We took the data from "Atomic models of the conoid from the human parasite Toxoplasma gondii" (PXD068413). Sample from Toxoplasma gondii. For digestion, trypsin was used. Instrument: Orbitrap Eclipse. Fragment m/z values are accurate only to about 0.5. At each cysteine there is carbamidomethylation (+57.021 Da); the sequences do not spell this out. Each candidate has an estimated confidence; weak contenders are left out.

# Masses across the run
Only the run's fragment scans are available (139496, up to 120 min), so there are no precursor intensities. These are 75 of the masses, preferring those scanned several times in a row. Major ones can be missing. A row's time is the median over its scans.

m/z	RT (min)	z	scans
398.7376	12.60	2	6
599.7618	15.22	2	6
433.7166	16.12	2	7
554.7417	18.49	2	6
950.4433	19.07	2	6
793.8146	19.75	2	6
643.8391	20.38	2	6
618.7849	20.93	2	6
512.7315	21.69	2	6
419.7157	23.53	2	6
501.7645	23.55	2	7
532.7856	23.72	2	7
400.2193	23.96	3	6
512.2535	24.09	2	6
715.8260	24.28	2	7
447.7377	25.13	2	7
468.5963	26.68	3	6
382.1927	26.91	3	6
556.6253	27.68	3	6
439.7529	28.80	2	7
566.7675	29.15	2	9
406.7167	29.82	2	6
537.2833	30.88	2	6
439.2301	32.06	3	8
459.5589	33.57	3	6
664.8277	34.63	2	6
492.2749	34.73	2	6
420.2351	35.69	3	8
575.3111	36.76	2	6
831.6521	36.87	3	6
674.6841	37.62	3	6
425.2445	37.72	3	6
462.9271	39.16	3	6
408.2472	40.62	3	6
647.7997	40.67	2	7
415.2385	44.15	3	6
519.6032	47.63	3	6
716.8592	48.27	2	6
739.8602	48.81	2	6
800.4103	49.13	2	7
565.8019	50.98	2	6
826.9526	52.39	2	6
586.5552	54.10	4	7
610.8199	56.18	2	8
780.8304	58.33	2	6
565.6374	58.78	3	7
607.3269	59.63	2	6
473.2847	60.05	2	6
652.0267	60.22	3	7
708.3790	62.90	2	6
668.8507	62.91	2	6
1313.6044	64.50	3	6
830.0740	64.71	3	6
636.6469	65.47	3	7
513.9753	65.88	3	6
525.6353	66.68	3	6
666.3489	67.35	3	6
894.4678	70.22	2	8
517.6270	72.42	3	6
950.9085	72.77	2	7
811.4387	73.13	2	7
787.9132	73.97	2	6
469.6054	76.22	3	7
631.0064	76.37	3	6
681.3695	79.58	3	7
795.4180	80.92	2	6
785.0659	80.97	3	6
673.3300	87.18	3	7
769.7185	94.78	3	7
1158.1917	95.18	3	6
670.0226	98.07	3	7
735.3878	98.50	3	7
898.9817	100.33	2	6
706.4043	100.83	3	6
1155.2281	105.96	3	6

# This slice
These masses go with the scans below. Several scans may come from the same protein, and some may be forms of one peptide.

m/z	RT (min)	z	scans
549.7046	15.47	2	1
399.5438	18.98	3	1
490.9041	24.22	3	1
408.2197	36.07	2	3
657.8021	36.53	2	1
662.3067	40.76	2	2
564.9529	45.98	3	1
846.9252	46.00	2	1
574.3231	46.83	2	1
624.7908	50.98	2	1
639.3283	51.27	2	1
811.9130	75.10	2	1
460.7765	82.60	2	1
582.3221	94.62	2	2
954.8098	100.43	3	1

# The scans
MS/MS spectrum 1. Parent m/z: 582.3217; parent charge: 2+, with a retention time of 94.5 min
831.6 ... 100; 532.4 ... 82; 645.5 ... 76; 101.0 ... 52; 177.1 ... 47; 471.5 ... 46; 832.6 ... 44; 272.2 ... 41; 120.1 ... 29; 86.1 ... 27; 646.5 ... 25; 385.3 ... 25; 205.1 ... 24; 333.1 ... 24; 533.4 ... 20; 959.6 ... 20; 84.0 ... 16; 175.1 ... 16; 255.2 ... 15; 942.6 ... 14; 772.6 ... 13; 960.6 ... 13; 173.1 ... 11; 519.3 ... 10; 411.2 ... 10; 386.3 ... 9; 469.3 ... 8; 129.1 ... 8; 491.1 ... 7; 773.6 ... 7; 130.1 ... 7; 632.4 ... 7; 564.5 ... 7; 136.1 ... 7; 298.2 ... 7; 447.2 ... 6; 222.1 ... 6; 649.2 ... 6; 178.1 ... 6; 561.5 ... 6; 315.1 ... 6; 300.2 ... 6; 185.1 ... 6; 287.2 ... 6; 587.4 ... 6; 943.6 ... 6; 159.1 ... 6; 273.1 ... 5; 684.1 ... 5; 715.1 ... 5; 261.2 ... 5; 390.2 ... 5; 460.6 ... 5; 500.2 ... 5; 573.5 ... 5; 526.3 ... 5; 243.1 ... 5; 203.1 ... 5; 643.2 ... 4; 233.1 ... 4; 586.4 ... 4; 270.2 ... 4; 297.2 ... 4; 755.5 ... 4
Leading candidate: GFQWLFLPR [99%]
Fragment ions:
86.1  Imm-L/I
120.1  Imm-F
159.1  Imm-W
175.1  y1
177.1  a2
205.1  b2
255.2  y2-NH3
272.2  y2
315.1  b3-H2O
333.1  b3
385.3  y3
386.3  y3 13C
519.3  b4
532.4  y4
533.4  y4 13C
573.5  precursor-H2O^2
632.4  b5
645.5  y5
646.5  y5 13C
831.6  y6
832.6  y6 13C
942.6  y7-NH3
943.6  y7-NH3 13C
959.6  y7
960.6  y7 13C

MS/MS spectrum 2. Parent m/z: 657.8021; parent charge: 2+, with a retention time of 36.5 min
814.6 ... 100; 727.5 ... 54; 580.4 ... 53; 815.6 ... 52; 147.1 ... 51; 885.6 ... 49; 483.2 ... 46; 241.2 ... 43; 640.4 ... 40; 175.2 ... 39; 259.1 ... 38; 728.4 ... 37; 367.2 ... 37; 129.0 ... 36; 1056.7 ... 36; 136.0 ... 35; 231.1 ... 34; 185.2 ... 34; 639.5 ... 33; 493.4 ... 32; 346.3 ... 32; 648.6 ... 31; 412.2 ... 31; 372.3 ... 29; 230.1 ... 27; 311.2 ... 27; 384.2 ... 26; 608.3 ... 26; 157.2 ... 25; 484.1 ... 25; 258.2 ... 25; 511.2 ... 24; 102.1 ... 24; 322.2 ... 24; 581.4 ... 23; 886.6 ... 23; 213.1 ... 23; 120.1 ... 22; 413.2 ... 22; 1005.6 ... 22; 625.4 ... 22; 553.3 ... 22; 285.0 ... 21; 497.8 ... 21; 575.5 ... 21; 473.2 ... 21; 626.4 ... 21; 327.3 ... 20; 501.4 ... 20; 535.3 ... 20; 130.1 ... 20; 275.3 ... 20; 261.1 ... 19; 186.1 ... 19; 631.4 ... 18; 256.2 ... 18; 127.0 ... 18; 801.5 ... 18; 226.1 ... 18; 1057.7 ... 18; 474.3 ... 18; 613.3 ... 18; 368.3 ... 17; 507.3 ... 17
Leading candidate: EEGNASFSFAQK [99%]
Fragment ions:
102.1  a1
120.1  Imm-F
147.1  y1
231.1  a2
241.2  b2-H2O
258.2  y2-NH3
259.1  b2
275.3  y2
346.3  y3
412.2  b4-H2O
483.2  b5-H2O
493.4  y4
501.4  b5
580.4  y5
581.4  y5 13C
648.6  precursor-H2O^2
727.5  y6
814.6  y7
815.6  y7 13C
885.6  y8
886.6  y8 13C
1056.7  y10
1057.7  y10 13C

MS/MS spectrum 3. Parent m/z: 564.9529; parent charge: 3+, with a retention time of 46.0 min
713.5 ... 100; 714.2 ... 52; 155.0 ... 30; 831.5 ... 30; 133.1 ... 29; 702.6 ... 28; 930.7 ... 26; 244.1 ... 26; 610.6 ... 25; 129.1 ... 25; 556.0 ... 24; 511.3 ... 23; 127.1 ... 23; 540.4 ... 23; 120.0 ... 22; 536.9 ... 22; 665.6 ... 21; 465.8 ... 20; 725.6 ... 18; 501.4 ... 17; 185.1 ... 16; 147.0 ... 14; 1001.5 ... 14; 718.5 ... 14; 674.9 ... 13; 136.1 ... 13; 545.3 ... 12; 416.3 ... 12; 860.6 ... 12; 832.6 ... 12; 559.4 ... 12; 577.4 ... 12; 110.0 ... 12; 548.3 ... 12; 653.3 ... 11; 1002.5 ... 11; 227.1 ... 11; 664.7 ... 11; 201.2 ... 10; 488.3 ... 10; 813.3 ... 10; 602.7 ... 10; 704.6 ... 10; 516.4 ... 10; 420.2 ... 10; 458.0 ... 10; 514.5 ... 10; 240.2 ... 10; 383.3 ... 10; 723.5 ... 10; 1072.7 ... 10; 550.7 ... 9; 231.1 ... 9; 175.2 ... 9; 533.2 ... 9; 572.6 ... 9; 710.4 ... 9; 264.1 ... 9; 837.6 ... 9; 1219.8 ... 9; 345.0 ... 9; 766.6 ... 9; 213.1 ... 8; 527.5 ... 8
Leading candidate: DQTEFAAVEADKQLK [99%]
Fragment ions:
120.0  Imm-F
129.1  y1-H2O
147.0  y1
227.1  b2-NH3
244.1  b2
345.0  b3
416.3  y7^2
465.8  y8^2
501.4  y9^2
516.4  y4
536.9  y10^2
610.6  y11^2
653.3  b12^2
674.9  y12^2
702.6  y6
725.6  y13^2
831.5  y7
832.6  y7 13C
930.7  y8
1001.5  y9
1002.5  y9 13C
1072.7  y10
1219.8  y11

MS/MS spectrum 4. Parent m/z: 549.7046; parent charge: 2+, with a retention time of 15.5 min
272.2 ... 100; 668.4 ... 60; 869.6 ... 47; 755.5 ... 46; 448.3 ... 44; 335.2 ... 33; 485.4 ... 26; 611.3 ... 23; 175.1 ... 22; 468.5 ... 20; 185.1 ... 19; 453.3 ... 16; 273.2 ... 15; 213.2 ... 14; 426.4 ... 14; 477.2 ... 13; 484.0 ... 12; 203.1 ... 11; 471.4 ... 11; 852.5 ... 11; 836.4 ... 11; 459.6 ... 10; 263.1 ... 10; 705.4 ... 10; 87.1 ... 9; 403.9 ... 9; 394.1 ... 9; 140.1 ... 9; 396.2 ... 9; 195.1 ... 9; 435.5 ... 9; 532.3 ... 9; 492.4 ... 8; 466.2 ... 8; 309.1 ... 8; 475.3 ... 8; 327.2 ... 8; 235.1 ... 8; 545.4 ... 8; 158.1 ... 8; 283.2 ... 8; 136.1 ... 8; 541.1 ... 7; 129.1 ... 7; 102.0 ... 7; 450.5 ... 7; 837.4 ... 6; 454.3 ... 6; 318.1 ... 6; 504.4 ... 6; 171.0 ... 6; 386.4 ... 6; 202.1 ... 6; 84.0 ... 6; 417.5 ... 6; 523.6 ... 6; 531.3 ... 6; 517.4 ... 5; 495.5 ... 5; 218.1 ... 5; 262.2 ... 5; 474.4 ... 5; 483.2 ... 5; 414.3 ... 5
Leading candidate: unidentified

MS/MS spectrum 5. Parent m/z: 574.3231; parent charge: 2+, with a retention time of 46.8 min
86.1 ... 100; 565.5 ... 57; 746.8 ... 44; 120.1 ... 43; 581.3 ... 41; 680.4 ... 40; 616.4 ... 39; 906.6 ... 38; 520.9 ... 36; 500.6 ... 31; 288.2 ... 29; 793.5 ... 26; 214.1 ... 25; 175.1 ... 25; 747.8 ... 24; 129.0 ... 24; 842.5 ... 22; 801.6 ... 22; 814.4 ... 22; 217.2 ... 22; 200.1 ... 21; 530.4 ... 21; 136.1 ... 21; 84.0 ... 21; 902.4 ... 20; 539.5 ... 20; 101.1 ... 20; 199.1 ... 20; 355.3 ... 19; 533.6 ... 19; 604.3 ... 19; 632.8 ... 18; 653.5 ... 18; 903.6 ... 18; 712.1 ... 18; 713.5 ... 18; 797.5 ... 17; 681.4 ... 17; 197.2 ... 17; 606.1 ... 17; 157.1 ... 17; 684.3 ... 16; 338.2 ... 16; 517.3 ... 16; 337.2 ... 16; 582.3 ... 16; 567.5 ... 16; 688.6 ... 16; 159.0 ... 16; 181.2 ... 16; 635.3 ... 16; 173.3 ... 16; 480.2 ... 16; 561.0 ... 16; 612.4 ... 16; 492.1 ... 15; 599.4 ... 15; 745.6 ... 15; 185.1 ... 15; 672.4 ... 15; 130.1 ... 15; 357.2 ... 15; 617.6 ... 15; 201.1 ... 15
Leading candidate: QLLLVTDM[+15.9949]AK [99%]
Fragment ions:
86.1  Imm-L/I
101.1  a1
214.1  a2
337.2  b3-H2O
338.2  b3-NH3
355.3  b3
480.2  y4
565.5  precursor-H2O^2
567.5  b5
581.3  y5
582.3  y5 13C
680.4  y6
681.4  y6 13C
793.5  y7
906.6  y8

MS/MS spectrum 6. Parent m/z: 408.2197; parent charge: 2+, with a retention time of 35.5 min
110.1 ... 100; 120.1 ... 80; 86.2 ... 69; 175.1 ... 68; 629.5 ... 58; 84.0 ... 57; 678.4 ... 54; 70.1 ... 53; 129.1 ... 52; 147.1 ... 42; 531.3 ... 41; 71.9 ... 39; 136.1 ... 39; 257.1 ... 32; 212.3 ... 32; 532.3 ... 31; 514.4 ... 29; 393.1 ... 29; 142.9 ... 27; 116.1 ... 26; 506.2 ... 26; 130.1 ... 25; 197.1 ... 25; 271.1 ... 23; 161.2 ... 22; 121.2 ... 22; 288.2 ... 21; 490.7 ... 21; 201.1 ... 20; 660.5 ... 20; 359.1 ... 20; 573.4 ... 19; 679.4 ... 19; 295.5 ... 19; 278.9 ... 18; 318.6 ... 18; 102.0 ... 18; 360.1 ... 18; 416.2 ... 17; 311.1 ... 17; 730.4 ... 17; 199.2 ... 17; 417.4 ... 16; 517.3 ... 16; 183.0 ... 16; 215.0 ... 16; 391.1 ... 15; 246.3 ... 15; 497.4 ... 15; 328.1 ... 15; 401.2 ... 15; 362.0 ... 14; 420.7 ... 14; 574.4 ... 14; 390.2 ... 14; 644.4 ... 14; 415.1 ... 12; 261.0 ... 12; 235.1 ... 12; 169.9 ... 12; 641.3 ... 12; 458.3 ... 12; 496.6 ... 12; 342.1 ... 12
Leading candidate: unknown

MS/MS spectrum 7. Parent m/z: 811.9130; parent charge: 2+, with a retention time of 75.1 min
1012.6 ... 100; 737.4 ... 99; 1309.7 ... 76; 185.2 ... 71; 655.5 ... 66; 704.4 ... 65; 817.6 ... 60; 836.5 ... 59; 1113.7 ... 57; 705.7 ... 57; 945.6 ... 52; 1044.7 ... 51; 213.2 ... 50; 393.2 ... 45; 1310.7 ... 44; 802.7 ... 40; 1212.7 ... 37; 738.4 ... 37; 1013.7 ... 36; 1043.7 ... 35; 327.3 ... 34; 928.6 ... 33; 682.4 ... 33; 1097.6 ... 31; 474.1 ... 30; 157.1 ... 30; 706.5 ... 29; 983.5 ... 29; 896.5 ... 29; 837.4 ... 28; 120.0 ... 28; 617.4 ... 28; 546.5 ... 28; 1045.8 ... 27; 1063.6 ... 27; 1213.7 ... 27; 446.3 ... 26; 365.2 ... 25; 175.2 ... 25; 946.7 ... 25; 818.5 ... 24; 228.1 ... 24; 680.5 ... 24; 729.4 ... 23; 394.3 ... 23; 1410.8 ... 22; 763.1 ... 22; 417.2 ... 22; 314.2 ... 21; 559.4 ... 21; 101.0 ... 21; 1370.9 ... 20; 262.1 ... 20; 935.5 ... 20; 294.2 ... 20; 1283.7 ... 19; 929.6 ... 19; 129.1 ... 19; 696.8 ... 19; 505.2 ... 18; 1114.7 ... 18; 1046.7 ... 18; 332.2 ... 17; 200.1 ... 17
Leading candidate: LVTPDNFVGFSEAAR [99%]
Fragment ions:
120.0  Imm-F
157.1  y1-H2O
175.2  y1
185.2  a2
213.2  b2
314.2  b3
393.2  b4-H2O
446.3  y4
655.5  y12^2
680.5  y6
737.4  y7
738.4  y7 13C
802.7  precursor-H2O^2
836.5  y8
837.4  y8 13C
983.5  y9
1097.6  y10
1212.7  y11
1213.7  y11 13C
1309.7  y12
1310.7  y12 13C
1410.8  y13

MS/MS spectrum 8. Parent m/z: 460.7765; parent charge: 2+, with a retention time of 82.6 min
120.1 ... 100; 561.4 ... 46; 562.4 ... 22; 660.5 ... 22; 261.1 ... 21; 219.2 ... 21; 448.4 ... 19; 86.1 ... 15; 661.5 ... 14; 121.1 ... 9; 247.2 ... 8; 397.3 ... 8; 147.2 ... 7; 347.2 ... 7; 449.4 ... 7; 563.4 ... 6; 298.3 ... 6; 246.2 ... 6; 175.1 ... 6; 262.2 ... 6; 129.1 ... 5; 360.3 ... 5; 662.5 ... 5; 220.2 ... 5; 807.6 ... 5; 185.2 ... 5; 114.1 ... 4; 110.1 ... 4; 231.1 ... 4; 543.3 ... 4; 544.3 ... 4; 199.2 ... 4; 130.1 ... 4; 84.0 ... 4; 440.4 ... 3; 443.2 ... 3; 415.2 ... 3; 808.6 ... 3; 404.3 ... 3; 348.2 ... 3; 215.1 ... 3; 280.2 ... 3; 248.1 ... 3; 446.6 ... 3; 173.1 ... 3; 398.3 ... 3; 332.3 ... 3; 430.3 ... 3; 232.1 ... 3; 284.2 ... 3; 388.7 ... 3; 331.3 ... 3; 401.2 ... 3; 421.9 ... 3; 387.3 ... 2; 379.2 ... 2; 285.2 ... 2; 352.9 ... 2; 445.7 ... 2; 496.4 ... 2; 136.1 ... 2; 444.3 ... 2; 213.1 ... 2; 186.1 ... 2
Leading candidate: [+42.0106]-AFVLTTVK [99%]
Fragment ions:
114.1  b1
120.1  Imm-F
129.1  y1-H2O
147.2  y1
246.2  y2
261.1  b2
332.3  a3
360.3  b3
430.3  y4-H2O
448.4  y4
449.4  y4 13C
561.4  y5
562.4  y5 13C
660.5  y6
807.6  y7

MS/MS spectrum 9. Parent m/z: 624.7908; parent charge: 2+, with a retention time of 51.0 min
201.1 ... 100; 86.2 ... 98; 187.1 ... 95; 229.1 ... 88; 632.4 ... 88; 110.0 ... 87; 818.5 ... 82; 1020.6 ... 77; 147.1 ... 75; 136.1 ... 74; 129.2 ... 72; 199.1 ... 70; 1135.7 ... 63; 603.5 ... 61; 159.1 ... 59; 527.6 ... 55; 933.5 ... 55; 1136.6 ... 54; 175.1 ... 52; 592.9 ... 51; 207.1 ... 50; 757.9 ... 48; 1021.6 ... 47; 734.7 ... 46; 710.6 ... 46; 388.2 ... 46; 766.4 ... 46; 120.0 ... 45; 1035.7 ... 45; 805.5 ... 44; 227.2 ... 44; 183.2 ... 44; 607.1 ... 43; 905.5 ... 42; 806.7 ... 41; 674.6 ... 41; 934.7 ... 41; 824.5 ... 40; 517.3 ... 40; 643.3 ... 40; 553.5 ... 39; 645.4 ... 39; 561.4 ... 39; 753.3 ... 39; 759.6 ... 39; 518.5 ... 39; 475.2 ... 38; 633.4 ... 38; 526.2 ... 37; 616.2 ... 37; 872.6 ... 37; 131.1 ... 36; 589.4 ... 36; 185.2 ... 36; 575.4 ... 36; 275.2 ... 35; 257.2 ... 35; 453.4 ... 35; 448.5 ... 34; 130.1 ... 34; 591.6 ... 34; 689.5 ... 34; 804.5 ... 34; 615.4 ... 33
Leading candidate: LDSDWDELQK [99%]
Fragment ions:
129.2  y1-H2O
147.1  y1
159.1  Imm-W
201.1  a2
229.1  b2
275.2  y2
388.2  y3
517.3  y4
616.2  precursor-H2O^2
632.4  y5
633.4  y5 13C
818.5  y6
933.5  y7
934.7  y7 13C
1020.6  y8
1021.6  y8 13C
1135.7  y9
1136.6  y9 13C

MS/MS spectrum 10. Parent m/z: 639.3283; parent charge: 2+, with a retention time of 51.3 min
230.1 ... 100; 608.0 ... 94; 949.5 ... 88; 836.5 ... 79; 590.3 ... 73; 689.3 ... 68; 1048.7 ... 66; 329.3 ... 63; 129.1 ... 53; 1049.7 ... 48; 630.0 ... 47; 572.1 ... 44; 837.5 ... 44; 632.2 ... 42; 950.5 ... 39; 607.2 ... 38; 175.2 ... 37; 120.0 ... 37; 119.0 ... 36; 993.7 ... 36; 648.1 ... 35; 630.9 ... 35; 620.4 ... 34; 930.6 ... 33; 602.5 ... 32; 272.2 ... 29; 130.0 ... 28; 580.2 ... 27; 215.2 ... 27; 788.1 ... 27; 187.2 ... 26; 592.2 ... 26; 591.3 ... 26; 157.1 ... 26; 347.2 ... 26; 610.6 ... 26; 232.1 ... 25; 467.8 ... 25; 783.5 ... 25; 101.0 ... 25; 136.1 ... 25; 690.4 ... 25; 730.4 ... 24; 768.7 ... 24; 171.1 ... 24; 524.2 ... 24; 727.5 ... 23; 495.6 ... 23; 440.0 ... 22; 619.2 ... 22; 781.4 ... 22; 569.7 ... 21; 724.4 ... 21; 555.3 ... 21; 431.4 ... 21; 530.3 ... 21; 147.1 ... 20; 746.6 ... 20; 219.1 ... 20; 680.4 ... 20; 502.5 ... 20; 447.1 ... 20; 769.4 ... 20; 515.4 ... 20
Leading candidate: TQVLFVGADDGR [99%]
Fragment ions:
120.0  Imm-F
157.1  y1-H2O
175.2  y1
215.2  y2-NH3
230.1  b2
232.1  y2
329.3  b3
347.2  y3
590.3  y6
591.3  y6 13C
689.3  y7
690.4  y7 13C
727.5  b7-H2O
836.5  y8
837.5  y8 13C
949.5  y9
950.5  y9 13C
1048.7  y10
1049.7  y10 13C

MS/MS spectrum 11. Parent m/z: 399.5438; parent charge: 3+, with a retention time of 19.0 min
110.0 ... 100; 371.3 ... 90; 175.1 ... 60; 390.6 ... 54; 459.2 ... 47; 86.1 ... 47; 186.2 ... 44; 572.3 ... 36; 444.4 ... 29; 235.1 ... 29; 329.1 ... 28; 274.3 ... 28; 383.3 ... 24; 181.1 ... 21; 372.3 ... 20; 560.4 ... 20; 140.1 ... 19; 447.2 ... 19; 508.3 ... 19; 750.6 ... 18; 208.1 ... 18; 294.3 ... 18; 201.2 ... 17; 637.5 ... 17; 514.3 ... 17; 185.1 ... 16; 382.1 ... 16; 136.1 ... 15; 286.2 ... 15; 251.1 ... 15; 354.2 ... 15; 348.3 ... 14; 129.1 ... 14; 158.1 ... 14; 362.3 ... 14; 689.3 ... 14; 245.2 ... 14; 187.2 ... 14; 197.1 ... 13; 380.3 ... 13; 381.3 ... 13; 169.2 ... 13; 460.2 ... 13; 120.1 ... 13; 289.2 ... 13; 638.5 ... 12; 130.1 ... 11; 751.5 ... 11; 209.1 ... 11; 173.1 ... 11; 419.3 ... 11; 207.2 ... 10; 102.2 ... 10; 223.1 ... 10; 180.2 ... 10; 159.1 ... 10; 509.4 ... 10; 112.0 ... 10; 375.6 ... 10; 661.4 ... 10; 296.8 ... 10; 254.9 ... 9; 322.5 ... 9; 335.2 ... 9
Leading candidate: no peptide assigned

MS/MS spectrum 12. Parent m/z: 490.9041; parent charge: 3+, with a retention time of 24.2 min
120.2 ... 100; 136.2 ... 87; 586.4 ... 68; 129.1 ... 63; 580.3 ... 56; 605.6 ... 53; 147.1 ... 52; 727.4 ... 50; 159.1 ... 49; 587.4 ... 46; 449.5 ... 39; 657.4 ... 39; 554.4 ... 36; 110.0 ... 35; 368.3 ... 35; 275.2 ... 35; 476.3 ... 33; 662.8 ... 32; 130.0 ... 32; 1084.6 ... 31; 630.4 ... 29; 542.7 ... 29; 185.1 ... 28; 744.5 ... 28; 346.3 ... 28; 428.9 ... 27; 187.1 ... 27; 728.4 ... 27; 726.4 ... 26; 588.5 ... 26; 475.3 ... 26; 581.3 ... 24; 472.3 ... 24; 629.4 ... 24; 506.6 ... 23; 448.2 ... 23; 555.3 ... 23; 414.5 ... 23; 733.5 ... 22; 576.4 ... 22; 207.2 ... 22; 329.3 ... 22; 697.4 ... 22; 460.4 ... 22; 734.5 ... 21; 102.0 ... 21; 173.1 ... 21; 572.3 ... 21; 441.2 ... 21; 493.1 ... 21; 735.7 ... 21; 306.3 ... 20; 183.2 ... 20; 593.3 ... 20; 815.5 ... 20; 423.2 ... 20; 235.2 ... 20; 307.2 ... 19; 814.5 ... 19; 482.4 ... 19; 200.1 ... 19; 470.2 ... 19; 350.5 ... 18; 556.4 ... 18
Compared with scan 2, this peptide measures about 156.10 Da heavier. Recurring here: that scan's y1, y2, y3, y5, y6 and y7. Moved by the same mass: that scan's b5 to 657.4 (b6 here).
Leading candidate: REEGNASFSFAQK [99%]
Fragment ions:
120.2  Imm-F
129.1  a1 or y1-H2O
147.1  y1
275.2  y2
329.3  b6^2
346.3  y3
472.3  b4
475.3  y4-H2O
476.3  y4-NH3
554.4  b10-H2O^2
580.3  y5
581.3  y5 13C
586.4  b5
593.3  y11^2
657.4  b6
662.8  b12^2
726.4  b7-H2O
727.4  y6
728.4  y6 13C
744.5  b7
814.5  y7

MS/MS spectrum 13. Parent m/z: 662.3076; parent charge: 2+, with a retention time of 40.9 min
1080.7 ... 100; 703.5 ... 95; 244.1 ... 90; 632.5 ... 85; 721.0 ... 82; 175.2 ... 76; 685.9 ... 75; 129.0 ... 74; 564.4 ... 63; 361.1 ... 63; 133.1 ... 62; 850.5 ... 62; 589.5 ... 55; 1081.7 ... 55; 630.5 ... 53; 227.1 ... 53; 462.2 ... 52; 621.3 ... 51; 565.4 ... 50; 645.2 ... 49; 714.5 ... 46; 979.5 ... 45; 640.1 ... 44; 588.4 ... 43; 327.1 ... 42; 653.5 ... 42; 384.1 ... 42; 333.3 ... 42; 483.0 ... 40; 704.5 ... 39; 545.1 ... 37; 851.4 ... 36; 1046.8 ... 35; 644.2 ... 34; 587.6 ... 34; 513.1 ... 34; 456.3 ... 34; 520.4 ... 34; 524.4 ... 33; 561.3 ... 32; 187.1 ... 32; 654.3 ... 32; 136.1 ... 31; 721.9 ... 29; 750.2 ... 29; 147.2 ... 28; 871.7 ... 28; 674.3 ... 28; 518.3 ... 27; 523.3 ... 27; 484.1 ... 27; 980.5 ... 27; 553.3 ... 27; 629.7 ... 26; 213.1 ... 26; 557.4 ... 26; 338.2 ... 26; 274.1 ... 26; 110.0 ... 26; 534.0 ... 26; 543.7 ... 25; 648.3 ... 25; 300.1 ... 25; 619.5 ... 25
Compared with scan 3, this peptide measures about 369.24 Da lighter. Shared peaks include that scan's b2 and y1. Moved by the same mass: that scan's y6 to 333.3 (y3 here), y7 to 462.2 (y4 here), y8 to 561.3 (y5 here), y9 to 632.5 (y6 here), y10 to 703.5 (y7 here).
Leading candidate: DQTEFAAVEADK [99%]
Fragment ions:
147.2  y1
227.1  b2-NH3
244.1  b2
327.1  b3-H2O
333.3  y3
462.2  y4
561.3  y5
621.3  b5
632.5  y6
653.5  precursor-H2O^2
674.3  b6-H2O
703.5  y7
704.5  y7 13C
850.5  y8
851.4  y8 13C
979.5  y9
980.5  y9 13C
1080.7  y10
1081.7  y10 13C

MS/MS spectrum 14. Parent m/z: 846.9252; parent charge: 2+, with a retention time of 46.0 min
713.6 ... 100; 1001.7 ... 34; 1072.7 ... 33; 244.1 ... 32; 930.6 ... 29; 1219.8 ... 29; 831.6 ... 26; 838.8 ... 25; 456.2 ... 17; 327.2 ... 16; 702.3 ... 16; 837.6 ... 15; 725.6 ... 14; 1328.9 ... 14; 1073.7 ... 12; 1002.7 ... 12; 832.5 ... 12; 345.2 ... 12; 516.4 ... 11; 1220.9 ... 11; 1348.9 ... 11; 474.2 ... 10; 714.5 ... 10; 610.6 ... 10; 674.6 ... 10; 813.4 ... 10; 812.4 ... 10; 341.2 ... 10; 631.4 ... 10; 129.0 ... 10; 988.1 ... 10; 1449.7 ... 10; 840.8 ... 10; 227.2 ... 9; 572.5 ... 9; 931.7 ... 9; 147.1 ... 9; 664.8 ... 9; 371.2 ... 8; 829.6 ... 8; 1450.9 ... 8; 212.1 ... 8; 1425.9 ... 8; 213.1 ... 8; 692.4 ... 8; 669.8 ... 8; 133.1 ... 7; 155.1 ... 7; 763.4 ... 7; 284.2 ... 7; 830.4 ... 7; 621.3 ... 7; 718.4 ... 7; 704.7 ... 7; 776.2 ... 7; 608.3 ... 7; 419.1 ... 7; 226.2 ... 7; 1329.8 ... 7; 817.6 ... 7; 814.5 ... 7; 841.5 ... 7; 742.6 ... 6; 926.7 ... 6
The same neutral mass as scan 3, at another charge and at about the same time. The peaks in common include that scan's y4, y7, y8, y9, y10, y11, y11^2 and y13^2.
Leading candidate: DQTEFAAVEADKQLK [99%]
Fragment ions:
147.1  y1
226.2  b2-H2O
227.2  b2-NH3
244.1  b2
327.2  b3-H2O
345.2  b3
371.2  y3-NH3
456.2  b4-H2O
474.2  b4
516.4  y4
610.6  y11^2
621.3  b5
631.4  y5
692.4  b6
725.6  y13^2
763.4  b7
813.4  y7-H2O
831.6  y7
832.5  y7 13C
930.6  y8
931.7  y8 13C
1001.7  y9
1002.7  y9 13C
1072.7  y10
1073.7  y10 13C
1219.8  y11
1220.9  y11 13C
1348.9  y12
1449.7  y13
1450.9  y13 13C

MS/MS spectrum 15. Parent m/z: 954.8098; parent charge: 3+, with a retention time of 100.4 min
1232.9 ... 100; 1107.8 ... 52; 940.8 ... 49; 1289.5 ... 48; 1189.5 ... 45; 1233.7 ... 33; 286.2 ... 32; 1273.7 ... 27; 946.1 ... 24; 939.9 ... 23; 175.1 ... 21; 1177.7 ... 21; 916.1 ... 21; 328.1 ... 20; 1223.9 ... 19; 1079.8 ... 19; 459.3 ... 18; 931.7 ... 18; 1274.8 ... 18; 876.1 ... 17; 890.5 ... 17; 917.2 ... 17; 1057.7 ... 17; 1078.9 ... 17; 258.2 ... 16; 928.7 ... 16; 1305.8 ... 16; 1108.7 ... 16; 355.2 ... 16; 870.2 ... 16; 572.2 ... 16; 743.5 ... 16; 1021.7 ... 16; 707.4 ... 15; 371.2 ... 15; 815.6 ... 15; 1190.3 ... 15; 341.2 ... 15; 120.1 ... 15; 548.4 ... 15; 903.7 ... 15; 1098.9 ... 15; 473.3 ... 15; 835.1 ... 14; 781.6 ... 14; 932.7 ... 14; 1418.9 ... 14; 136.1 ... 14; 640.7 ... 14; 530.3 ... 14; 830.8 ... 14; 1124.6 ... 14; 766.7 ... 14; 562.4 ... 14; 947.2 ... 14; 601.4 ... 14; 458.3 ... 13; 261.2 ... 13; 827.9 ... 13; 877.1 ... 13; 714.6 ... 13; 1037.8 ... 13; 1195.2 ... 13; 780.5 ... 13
Leading candidate: N[+0.9840]GIISYGPEFDHLLQTCTTLAQQVR [85%]
Fragment ions:
120.1  Imm-F
136.1  Imm-Y
175.1  y1
258.2  a3
286.2  b3
530.3  y4
601.4  y5
714.6  y6 or b13-NH3^2
766.7  y13^2
815.6  y7
1021.7  y17-H2O^2
1107.8  y19^2
1177.7  y10
1189.5  y20^2
1232.9  y21^2
1289.5  y22^2
1305.8  y11
1418.9  y12

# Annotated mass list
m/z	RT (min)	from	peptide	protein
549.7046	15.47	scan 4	unlabelled	-
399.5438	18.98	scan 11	unlabelled	-
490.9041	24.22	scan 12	REEGNASFSFAQK	RNA recognition motif-containing protein (A0A125YMJ8)
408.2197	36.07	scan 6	unlabelled	-
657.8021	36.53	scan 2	EEGNASFSFAQK	RNA recognition motif-containing protein (A0A125YMJ8)
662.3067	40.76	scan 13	DQTEFAAVEADK	Membrane protein FtsH1 (S8F7C1)
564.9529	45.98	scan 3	DQTEFAAVEADKQLK	Membrane protein FtsH1 (S8F7C1)
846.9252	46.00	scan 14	DQTEFAAVEADKQLK	Membrane protein FtsH1 (S8F7C1)
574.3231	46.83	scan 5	QLLLVTDM[+15.9949]AK	Vesicle-fusing ATPase (A0A125YPA6)
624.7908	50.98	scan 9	LDSDWDELQK	RNA recognition motif-containing protein (A0A125YMJ8)
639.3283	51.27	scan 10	TQVLFVGADDGR	Vesicle-fusing ATPase (A0A125YPA6)
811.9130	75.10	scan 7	LVTPDNFVGFSEAAR	Vesicle-fusing ATPase (A0A125YPA6)
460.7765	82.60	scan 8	[+42.0106]-AFVLTTVK	Vesicle-fusing ATPase (A0A125YPA6)
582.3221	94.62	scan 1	GFQWLFLPR	Membrane protein FtsH1 (S8F7C1)
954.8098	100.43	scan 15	N[+0.9840]GIISYGPEFDHLLQTCTTLAQQVR	Vesicle-fusing ATPase (A0A125YPA6)

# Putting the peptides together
- Scans 1, 3, 13 and 14: 3 peptides of Membrane protein FtsH1 (TGME49_259260, S8F7C1). These scans cover residues 939-962 of its 1250 residues.
- Scans 2, 9 and 12: 3 peptides of RNA recognition motif-containing protein (TGME49_211020, A0A125YMJ8). These scans cover residues 29-41 and 77-86 of its 268 residues.
- Scans 5, 7, 8, 10 and 15: 5 peptides of Vesicle-fusing ATPase (TGME49_318510, A0A125YPA6). These scans cover residues 2-9, 186-197, 504-528, 566-580 and 711-720 of its 751 residues.